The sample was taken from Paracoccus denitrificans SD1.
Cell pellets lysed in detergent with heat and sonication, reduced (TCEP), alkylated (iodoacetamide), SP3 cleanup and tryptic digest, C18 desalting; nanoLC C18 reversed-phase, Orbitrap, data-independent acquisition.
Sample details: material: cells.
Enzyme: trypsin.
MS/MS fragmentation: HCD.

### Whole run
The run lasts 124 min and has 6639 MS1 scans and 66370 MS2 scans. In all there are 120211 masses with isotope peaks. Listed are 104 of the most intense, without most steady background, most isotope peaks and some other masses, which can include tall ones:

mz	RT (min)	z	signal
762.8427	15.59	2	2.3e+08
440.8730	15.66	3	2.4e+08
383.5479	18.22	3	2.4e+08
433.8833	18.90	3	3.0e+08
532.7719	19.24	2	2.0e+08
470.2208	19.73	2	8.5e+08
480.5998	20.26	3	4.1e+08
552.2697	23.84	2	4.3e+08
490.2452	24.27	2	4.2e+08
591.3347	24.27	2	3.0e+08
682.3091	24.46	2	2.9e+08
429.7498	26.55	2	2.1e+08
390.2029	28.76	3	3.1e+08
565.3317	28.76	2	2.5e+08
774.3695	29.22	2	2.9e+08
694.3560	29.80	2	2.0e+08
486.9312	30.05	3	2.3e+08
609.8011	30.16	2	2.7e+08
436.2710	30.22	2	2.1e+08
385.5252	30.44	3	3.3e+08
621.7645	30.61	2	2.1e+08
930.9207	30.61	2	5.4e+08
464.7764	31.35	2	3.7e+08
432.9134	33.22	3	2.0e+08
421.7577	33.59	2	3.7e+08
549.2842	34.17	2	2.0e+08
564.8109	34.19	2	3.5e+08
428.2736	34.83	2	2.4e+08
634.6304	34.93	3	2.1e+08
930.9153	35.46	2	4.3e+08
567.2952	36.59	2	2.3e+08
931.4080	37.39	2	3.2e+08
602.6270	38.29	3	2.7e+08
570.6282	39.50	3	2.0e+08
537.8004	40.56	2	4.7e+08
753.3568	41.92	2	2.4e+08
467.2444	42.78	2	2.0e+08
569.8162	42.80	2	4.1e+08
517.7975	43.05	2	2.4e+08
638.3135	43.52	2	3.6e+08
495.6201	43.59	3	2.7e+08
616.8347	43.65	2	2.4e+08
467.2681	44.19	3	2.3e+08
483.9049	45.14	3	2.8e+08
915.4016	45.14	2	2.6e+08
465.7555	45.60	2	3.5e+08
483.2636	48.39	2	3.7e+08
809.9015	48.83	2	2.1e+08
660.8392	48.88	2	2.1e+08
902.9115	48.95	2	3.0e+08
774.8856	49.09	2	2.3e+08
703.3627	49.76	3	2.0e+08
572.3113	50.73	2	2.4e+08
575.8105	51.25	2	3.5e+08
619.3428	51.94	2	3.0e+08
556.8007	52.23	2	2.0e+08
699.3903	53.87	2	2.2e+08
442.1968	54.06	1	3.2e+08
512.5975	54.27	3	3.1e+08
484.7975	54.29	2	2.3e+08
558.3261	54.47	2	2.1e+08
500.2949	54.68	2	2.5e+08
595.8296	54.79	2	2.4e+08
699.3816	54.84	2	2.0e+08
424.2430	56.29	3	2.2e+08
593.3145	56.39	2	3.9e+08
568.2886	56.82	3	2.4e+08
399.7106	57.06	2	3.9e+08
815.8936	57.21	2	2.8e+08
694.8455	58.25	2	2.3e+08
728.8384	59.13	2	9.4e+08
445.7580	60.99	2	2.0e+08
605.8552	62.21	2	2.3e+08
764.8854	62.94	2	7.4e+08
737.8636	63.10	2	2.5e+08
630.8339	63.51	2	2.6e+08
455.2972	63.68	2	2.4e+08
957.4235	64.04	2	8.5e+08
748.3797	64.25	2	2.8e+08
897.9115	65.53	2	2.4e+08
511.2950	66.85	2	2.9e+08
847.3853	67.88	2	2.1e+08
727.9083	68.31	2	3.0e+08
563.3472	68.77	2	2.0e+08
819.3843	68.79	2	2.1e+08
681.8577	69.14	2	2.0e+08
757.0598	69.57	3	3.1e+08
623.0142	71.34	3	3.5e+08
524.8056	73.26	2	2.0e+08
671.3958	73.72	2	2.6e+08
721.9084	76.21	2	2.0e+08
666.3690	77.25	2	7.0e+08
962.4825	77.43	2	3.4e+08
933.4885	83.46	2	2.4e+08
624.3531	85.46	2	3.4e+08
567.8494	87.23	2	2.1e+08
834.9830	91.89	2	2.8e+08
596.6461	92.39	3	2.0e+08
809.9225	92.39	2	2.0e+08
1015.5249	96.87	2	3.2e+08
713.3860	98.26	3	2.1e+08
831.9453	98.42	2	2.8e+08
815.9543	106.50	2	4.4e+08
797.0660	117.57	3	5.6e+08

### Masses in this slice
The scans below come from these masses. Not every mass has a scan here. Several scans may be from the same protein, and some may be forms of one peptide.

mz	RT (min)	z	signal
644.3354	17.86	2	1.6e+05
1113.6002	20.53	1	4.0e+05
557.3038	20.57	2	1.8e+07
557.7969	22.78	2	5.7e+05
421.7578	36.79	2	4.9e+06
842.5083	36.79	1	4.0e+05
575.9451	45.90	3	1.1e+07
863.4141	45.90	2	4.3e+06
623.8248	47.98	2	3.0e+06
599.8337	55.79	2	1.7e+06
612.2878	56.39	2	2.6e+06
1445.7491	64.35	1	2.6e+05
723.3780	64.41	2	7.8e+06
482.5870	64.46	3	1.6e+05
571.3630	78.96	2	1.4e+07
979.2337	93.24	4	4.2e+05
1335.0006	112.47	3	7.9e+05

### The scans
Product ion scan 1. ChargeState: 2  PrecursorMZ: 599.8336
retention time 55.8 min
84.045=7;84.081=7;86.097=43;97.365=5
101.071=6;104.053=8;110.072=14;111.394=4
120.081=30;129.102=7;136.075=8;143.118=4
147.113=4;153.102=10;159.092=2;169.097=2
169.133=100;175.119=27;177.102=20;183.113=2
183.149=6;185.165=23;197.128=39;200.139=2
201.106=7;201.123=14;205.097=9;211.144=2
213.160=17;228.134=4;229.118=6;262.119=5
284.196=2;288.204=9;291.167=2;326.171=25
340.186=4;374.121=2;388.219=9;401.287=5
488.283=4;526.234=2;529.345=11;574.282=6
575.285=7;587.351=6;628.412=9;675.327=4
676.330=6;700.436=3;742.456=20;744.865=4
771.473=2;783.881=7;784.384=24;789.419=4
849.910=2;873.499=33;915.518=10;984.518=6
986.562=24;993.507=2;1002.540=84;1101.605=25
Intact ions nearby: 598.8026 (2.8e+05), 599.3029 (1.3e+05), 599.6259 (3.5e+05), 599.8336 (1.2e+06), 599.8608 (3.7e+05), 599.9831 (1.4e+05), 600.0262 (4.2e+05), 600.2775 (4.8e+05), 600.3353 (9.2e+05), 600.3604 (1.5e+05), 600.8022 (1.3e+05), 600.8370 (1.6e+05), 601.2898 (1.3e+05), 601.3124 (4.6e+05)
Top candidate: PVEMNVQIIR
Confidence: very strong
Alternative assignments: none
From: Acetylglutamate kinase (argB, A1B0E7)
Identified fragments:
mz,ion
84.05,imm. E-H2O
86.10,imm. L/I
101.07,imm. Q
104.05,imm. M
169.13,a2
175.12,y1
197.13,b2
200.14,int VQ-CO
201.12,int VE-CO
228.13,int VQ
229.12,int VE
288.20,y2
326.17,b3
401.29,y3
529.35,y4
628.41,y5
742.46,y6
873.50,y7
1002.54,y8
1101.61,y9

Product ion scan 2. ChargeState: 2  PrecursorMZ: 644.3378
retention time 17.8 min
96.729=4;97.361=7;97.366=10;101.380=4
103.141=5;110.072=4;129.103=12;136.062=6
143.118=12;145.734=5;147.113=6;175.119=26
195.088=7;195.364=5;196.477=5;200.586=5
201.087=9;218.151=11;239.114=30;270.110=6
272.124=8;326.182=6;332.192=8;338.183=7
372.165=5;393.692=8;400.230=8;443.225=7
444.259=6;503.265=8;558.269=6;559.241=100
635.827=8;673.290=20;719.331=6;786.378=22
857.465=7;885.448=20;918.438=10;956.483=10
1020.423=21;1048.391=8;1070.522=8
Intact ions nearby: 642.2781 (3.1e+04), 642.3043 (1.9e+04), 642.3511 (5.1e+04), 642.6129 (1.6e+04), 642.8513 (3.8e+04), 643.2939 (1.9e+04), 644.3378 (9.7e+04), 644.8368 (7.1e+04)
Top candidate: no confident match

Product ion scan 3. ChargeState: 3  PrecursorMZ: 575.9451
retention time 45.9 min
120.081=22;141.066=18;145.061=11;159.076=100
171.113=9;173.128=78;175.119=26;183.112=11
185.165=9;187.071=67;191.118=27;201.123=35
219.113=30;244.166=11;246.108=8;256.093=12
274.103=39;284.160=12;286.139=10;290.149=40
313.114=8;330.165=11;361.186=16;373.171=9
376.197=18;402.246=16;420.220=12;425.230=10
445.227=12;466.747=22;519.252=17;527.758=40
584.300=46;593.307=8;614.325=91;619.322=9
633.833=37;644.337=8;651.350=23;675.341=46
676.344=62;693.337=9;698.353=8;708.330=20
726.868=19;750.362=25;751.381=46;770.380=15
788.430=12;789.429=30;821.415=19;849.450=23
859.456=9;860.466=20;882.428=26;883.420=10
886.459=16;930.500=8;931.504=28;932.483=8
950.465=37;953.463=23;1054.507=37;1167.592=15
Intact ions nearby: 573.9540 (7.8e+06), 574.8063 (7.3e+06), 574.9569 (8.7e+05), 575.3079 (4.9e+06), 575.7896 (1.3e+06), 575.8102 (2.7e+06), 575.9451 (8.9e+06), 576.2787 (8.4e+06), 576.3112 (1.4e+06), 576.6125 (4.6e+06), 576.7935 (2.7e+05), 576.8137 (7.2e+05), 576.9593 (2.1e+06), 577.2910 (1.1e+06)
Top candidate: DASGEVLTAMHPDQVR
Confidence: very strong
Alternative assignments: none
From: Acetylglutamate kinase (argB, A1B0E7)
Identified fragments:
mz,ion
145.06,int SG
159.08,a2
175.12,y1
187.07,b2
246.11,a3
256.09,b3-H2O
274.10,b3
286.14,int GEV
313.11,b4-H2O
373.17,int SGEV
376.20,y6^2
402.25,y3
527.76,y9^2
584.30,y10^2
614.33,y5
633.83,y11^2
698.35,y12^2
726.87,y13^2
751.38,y6
770.38,y14^2
882.43,y7
953.46,y8
1054.51,y9
1167.59,y10
Further peaks fit a co-eluting peptide: AFAALGVSAADR, charge 2, m/z 574.81; its peaks: b2 219.11, b3 290.15, b4 361.19, y5 519.25, y7 675.34, b9 788.43, y9 859.46, y10 930.50

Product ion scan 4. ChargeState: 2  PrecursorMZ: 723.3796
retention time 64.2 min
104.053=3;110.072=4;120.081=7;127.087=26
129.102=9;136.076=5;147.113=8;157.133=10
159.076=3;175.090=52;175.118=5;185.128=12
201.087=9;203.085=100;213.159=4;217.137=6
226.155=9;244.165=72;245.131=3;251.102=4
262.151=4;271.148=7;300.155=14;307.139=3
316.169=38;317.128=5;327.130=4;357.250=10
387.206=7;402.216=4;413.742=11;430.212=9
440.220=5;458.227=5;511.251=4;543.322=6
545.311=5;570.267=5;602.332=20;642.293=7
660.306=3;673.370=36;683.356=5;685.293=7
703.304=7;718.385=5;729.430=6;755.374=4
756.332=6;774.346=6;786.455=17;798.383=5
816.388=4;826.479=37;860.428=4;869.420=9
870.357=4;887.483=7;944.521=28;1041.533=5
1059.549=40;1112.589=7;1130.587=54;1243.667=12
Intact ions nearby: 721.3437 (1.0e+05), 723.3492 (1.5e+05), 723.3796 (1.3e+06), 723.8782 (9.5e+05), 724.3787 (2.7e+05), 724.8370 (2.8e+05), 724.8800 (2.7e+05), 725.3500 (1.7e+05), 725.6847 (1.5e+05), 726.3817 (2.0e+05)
Top candidate: AMIADGTIAGGMIPK
Confidence: very strong
Alternative assignments: none
From: Acetylglutamate kinase (argB, A1B0E7)
Identified fragments:
mz,ion
104.05,imm. M
129.10,y1-H2O
147.11,y1
157.13,int IA-CO
159.08,int GT
175.09,a2
185.13,int IA
203.09,b2
217.14,int MI-CO
226.16,y2-H2O
244.17,y2
245.13,int MI
300.16,int IAD
316.17,b3
317.13,int AGGM
357.25,y3
387.21,b4
545.31,y5
602.33,y6
642.29,b7-H2O
660.31,b7
673.37,y7
755.37,b8-H2O
786.46,y8
944.52,y10
1041.53,y11-H2O
1059.55,y11
1130.59,y12
1243.67,y13

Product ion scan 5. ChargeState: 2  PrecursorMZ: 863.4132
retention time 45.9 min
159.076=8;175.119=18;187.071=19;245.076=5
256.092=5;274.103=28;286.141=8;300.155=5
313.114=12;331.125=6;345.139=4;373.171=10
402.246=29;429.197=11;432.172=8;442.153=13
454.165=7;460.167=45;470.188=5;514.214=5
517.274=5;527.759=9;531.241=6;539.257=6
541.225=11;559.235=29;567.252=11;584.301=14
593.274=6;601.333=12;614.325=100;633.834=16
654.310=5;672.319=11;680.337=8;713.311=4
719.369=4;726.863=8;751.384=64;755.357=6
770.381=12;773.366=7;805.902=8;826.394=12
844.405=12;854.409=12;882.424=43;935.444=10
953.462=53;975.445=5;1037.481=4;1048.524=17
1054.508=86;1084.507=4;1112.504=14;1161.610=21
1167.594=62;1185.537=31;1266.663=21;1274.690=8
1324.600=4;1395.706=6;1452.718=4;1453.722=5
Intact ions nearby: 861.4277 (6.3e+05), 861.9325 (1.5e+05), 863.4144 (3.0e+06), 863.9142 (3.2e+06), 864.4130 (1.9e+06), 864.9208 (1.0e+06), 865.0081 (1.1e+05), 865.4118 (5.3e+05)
Same neutral mass as scan 3, at another charge and at about the same time. Recurring here: that scan's y8, y9, y9^2, y10, y10^2, y11^2, y13^2 and y14^2.
Top candidate: DASGEVLTAMHPDQVR
Confidence: very strong
Alternative assignments: none
From: Acetylglutamate kinase (argB, A1B0E7)
Identified fragments:
mz,ion
159.08,a2
175.12,y1
187.07,b2
256.09,b3-H2O
274.10,b3
286.14,int GEV
313.11,b4-H2O
331.13,b4
345.14,int ASGE
373.17,int SGEV
402.25,y3
432.17,a5
442.15,b5-H2O
460.17,b5
517.27,y4
527.76,y9^2
531.24,a6
541.23,b6-H2O
559.24,b6
584.30,y10^2
614.33,y5
633.83,y11^2
654.31,b7-H2O
672.32,b7
726.86,y13^2
751.38,y6
755.36,b8-H2O
770.38,y14^2
773.37,b8
805.90,y15^2
826.39,b9-H2O
844.41,b9
854.41,p-H2O^2
882.42,y7
935.44,y8-H2O
953.46,y8
975.45,b10
1037.48,y9-NH3
1054.51,y9
1084.51,a11
1112.50,b11
1167.59,y10
1266.66,y11
1395.71,y12
1452.72,y13
1453.72,y13+i
Further peaks fit a co-eluting peptide: LADEIPEDGADPDLTR, charge 2, m/z 863.91; its peaks: b3 300.16, b4 429.20, y5 601.33, y11 1185.54

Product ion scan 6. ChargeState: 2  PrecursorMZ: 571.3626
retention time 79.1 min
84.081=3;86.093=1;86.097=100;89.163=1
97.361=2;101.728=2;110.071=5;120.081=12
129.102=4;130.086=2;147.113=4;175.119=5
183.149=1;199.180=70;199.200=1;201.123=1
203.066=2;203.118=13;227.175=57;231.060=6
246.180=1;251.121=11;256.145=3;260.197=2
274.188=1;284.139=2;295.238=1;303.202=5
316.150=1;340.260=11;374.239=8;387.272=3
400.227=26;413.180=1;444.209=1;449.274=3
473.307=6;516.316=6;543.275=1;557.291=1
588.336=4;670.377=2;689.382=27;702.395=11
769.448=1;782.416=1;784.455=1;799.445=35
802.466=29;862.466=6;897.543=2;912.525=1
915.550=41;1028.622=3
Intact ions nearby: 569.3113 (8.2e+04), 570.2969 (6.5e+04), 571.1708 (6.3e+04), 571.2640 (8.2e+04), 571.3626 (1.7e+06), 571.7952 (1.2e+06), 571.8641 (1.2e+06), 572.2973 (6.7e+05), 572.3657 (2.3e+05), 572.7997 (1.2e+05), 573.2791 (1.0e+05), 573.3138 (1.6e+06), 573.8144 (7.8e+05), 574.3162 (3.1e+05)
Top candidate: LLLLTDVAGVK
Confidence: very strong
Alternative assignments: none
From: Acetylglutamate kinase (argB, A1B0E7)
Identified fragments:
mz,ion
84.08,imm. K-NH3
86.10,imm. L/I
129.10,y1-H2O
130.09,y1-NH3
147.11,y1
199.18,a2
227.18,b2
246.18,y2
303.20,y3
316.15,int TDV
340.26,b3
374.24,y4
449.27,y9-H2O^2
473.31,y5
588.34,y6
689.38,y7
784.46,y8-H2O
802.47,y8
897.54,y9-H2O
915.55,y9

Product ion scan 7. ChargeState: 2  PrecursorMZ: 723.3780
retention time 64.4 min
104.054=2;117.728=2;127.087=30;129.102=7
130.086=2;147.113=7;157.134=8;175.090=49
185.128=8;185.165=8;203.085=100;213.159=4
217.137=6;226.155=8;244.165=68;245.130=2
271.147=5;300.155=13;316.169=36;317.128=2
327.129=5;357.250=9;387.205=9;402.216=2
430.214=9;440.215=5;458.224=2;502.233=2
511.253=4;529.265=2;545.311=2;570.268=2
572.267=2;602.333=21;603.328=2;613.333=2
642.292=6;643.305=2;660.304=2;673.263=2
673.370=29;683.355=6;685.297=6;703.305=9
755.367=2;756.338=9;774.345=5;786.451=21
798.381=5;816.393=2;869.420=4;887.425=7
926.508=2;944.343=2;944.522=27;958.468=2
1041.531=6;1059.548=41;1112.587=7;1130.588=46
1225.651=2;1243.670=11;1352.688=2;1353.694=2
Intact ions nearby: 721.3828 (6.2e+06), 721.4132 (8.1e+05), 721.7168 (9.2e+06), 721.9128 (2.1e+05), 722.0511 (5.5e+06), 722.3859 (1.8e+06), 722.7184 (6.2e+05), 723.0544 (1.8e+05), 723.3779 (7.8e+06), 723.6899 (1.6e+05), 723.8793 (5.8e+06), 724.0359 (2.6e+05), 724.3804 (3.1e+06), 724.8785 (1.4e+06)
The same precursor as scan 4 and at about the same time. Recurring here: scan 4's y5, y6, y7, y8, y10, y11, y12 and y13.
Top candidate: AMIADGTIAGGMIPK
Confidence: very strong
Alternative assignments: none
From: Acetylglutamate kinase (argB, A1B0E7)
Identified fragments:
mz,ion
104.05,imm. M
129.10,y1-H2O
130.09,y1-NH3
147.11,y1
157.13,int IA-CO
175.09,a2
185.13,int IA
203.09,b2
217.14,int MI-CO
226.16,y2-H2O
244.17,y2
245.13,int MI
300.16,int IAD
316.17,b3
317.13,int AGGM
357.25,y3
387.21,b4
502.23,b5
545.31,y5
602.33,y6
613.33,y13-H2O^2
642.29,b7-H2O
660.30,b7
673.37,y7
786.45,y8
926.51,y10-H2O
944.52,y10
958.47,b11
1041.53,y11-H2O
1059.55,y11
1130.59,y12
1225.65,y13-H2O
1243.67,y13

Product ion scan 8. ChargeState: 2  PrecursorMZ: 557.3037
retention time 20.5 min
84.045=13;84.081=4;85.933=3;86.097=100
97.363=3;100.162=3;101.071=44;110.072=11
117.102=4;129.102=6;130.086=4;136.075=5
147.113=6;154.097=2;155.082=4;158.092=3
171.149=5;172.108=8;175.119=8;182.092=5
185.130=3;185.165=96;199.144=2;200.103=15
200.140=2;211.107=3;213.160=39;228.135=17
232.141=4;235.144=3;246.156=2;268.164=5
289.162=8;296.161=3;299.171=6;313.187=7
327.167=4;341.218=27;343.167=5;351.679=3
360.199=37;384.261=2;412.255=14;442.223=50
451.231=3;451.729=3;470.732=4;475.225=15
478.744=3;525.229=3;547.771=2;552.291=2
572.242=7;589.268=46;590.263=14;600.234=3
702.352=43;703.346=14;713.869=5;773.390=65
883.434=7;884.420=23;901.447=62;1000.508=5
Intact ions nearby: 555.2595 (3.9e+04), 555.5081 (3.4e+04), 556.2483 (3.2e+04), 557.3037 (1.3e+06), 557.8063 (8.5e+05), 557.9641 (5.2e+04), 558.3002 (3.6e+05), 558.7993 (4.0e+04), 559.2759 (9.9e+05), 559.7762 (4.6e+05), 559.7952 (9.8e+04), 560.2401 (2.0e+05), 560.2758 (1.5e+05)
Top candidate: IVQAINDAGGR
Confidence: very strong
Alternative assignments: none
From: Acetylglutamate kinase (argB, A1B0E7)
Identified fragments:
mz,ion
84.05,imm. Q-NH3
86.10,imm. L/I
101.07,imm. Q
158.09,y1-NH3
172.11,int QA-CO
175.12,y1
185.13,int AI
185.17,a2
200.10,int QA
200.14,int VQ-CO
213.16,b2
228.14,int VQ
232.14,y2
289.16,y3
299.17,int VQA
313.19,int QAI
341.22,b3
351.68,y7^2
360.20,y4
384.26,a4
412.26,b4
442.22,y9-H2O^2
451.23,y9^2
475.23,y5
572.24,y6-NH3
589.27,y6
702.35,y7
773.39,y8
883.43,y9-H2O
884.42,y9-NH3
901.45,y9
1000.51,y10

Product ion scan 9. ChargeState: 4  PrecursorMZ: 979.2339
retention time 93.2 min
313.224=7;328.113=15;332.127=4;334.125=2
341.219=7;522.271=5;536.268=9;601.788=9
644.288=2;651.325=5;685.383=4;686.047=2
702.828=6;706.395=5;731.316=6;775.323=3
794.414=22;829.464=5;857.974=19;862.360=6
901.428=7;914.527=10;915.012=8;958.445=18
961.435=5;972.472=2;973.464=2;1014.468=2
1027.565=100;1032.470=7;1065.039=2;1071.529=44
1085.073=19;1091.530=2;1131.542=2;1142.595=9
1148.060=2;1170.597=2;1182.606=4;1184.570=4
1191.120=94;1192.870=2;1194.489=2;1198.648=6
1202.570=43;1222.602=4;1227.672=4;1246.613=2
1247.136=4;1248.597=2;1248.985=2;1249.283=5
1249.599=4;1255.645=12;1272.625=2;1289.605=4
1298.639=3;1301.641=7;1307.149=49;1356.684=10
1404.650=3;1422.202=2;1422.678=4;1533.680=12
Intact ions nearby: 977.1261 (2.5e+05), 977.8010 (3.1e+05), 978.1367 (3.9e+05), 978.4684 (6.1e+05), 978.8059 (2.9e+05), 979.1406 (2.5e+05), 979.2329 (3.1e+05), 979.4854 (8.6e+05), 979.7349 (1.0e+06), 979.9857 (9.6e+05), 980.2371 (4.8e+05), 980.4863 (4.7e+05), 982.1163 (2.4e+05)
Top candidate: AVGISGKDDDLMVCEPDDPELGFVGRPVEMNVQIIR
Confidence: strong
Alternative assignments: none
From: Acetylglutamate kinase (argB, A1B0E7)
Identified fragments:
mz,ion
313.22,a4
328.11,int PDD
332.13,int VCE
334.13,int MVC
341.22,b4
536.27,b11^2
601.79,b12^2
651.33,b13^2
685.38,y18^3
702.83,b14^2
706.40,y12^2
794.41,y21^3
829.46,y14^2
857.97,y15^2
914.53,y16^2
958.45,b10
1014.47,b29^3
1027.57,y18^2
1071.53,b11
1085.07,y19^2
1142.60,y20^2
1182.61,y21-NH3^2
1184.57,b12-H2O
1191.12,y21^2
1198.65,y10
1202.57,b12
1247.14,y22-NH3^2
1248.60,y34^3
1255.65,y22^2
1298.64,y23-NH3^2
1301.64,b13
1307.15,y23^2
1356.68,y24^2
1404.65,b14
1422.20,y25^2
1533.68,b15

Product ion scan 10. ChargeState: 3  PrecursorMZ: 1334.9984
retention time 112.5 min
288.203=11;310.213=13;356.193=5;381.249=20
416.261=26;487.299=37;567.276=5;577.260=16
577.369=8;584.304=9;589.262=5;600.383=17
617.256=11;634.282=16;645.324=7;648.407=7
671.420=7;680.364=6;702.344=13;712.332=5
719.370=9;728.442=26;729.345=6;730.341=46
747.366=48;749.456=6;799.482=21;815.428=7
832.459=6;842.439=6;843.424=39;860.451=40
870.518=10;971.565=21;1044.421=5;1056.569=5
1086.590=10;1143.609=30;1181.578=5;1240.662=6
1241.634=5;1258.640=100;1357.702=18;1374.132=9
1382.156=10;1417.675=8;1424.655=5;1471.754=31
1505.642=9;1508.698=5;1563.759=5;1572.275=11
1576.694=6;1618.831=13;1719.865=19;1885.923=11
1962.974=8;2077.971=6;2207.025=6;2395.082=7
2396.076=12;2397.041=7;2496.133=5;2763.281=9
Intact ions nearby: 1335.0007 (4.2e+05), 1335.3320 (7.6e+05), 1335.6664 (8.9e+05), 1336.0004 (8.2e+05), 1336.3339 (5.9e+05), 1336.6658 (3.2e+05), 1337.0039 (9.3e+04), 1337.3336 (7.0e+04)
Top candidate: DLYNAGLIPVIAPVATGMEDNETFNVN[Deamidated]GDTAAGAIAGALR
Confidence: very strong
Alternative assignments: none
From: Acetylglutamate kinase (argB, A1B0E7)
Identified fragments:
mz,ion
288.20,y2
310.21,int IPV
356.19,int NAGL
381.25,int GLIP
416.26,y4
487.30,y5
577.26,b5
577.37,int PVIAPV
600.38,y6
617.26,b6-NH3
634.28,b6
671.42,y7
719.37,a7
728.44,y8
730.34,b7-NH3
747.37,b7
799.48,y9
832.46,a8
842.44,b8-H2O
843.42,b8-NH3
860.45,b8
870.52,y10
971.57,y11
1056.57,b10
1086.59,y12
1143.61,y13
1258.64,y14
1357.70,y15
1382.16,y28^2
1417.68,y29^2
1471.75,y16
1563.76,y32-NH3^2
1572.28,y32^2
1618.83,y17
1719.87,y18
1962.97,y20
2077.97,y21
2207.03,y22
2395.08,y24
2396.08,y24+i
2496.13,y25
2763.28,y28

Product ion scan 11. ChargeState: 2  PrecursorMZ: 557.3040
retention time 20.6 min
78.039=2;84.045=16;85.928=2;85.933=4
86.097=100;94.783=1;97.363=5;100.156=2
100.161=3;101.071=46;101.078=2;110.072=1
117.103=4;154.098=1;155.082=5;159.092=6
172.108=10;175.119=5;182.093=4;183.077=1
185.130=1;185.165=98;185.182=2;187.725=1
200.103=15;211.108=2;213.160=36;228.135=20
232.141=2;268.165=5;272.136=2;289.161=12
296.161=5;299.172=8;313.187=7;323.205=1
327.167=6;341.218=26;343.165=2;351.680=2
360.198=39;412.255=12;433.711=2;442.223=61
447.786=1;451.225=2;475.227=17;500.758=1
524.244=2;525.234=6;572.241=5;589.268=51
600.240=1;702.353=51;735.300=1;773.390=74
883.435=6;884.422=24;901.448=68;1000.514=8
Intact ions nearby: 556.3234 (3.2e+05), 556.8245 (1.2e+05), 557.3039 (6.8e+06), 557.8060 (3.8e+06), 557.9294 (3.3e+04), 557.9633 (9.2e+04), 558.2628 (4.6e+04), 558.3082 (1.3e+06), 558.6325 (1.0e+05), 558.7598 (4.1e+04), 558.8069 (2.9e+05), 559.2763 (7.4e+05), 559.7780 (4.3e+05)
Same precursor as scan 8 and at about the same time. Recurring here: scan 8's y5, y6, y7, y7^2, y8, y9, y9^2 and y10.
Top candidate: IVQAINDAGGR
Confidence: very strong
Alternative assignments: none
From: Acetylglutamate kinase (argB, A1B0E7)
Identified fragments:
mz,ion
84.05,imm. Q-NH3
86.10,imm. L/I
101.07,imm. Q
172.11,int QA-CO
175.12,y1
185.13,int AI
185.17,a2
200.10,int QA
213.16,b2
228.14,int VQ
232.14,y2
272.14,y3-NH3
289.16,y3
299.17,int VQA
313.19,int QAI
323.21,b3-H2O
341.22,b3
343.17,y7-NH3^2
351.68,y7^2
360.20,y4
412.26,b4
442.22,y9-H2O^2
451.23,y9^2
475.23,y5
500.76,y10^2
572.24,y6-NH3
589.27,y6
702.35,y7
773.39,y8
883.44,y9-H2O
884.42,y9-NH3
901.45,y9
1000.51,y10

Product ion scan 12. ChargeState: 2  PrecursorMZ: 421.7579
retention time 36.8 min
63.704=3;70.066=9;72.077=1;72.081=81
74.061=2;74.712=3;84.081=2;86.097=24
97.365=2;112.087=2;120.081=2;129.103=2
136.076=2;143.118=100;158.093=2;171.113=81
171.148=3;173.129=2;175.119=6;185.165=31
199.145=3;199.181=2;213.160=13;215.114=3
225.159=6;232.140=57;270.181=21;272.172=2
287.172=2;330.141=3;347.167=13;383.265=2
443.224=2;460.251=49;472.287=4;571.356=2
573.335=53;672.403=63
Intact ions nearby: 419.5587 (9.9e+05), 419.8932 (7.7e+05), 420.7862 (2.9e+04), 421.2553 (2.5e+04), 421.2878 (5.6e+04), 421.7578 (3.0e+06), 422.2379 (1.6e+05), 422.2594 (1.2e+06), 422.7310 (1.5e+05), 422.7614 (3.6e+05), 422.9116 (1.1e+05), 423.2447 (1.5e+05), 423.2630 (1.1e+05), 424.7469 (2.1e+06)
Top candidate: AVVILDGR
Confidence: very strong
Alternative assignments: none
From: Acetylglutamate kinase (argB, A1B0E7)
Identified fragments:
mz,ion
72.08,imm. V
86.10,imm. L/I
112.09,imm. R-NH3
143.12,a2
158.09,y1-NH3
171.11,b2
171.15,int VV-CO
175.12,y1
185.17,int VI-CO
199.15,int VV
213.16,int VI
215.11,y2-NH3
232.14,y2
270.18,b3
287.17,y5^2
330.14,y3-NH3
347.17,y3
383.27,b4
443.22,y4-NH3
460.25,y4
573.34,y5
672.40,y6

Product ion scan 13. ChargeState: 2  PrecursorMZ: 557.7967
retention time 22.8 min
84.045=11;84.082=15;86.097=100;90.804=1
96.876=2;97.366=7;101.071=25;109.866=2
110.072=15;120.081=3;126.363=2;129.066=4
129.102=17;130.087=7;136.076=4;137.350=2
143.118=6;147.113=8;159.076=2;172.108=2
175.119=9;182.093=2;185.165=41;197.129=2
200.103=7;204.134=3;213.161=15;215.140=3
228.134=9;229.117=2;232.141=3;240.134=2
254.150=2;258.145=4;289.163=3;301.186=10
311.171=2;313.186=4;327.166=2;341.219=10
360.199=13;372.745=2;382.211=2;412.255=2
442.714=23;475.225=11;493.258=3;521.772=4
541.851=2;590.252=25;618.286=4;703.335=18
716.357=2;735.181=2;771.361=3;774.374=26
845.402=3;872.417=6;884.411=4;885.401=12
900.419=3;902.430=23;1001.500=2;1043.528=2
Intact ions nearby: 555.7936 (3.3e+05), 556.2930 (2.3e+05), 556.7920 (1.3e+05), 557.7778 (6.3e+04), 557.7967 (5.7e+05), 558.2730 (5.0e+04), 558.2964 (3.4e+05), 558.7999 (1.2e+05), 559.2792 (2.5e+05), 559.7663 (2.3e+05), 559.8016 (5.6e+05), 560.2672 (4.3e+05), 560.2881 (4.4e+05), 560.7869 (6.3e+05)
Compared with scan 11, this peptide measures about 0.99 Da heavier. The peaks in common include that scan's b2, b3, b4, y1, y2, y3, y4 and y5. Moved by the same mass: scan 11's y6 to 590.25, y7 to 703.34, y8 to 774.37, y9 to 902.43, y10 to 1001.50.
Top candidate: IVQAIN[Deamidated]DAGGR
Confidence: very strong
Alternative assignments: none
From: Acetylglutamate kinase (argB, A1B0E7)
Identified fragments:
mz,ion
84.05,imm. Q-NH3
86.10,imm. L/I
101.07,imm. Q
129.07,int AG
172.11,int QA-CO
175.12,y1
185.17,a2
200.10,int QA
213.16,b2
228.13,int VQ
229.12,int IN[Deamidated]
232.14,y2
289.16,y3
313.19,int QAI
341.22,b3
360.20,y4
412.26,b4
442.71,y9-H2O^2
475.23,y5
590.25,y6
703.34,y7
774.37,y8
885.40,y9-NH3
902.43,y9
1001.50,y10

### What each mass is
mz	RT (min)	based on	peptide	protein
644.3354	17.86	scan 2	unassigned	-
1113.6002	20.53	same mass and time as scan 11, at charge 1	IVQAINDAGGR	argB
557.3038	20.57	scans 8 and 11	IVQAINDAGGR	argB
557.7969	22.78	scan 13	IVQAIN[Deamidated]DAGGR	argB
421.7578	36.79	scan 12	AVVILDGR	argB
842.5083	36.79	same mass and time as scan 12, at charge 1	AVVILDGR	argB
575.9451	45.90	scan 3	DASGEVLTAMHPDQVR	argB
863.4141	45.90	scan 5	DASGEVLTAMHPDQVR	argB
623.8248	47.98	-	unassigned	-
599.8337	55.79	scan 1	PVEMNVQIIR	argB
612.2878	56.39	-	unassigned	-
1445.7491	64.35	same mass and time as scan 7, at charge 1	AMIADGTIAGGMIPK	argB
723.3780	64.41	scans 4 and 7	AMIADGTIAGGMIPK	argB
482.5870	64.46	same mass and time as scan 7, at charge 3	AMIADGTIAGGMIPK	argB
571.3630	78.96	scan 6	LLLLTDVAGVK	argB
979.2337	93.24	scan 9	AVGISGKDDDLMVCEPDDPELGFVGRPVEMNVQIIR	argB
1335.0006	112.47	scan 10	DLYNAGLIPVIAPVATGMEDNETFNVN[Deamidated]GDTAAGAIAGALR	argB

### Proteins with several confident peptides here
- Scans 1, 3, 4, 5, 6, 7, 8, 9, 10, 11, 12 and 13: 8 peptides of Acetylglutamate kinase (argB, A1B0E7). These scans cover residues 114-200, 204-245 and 259-266 of its 304 residues.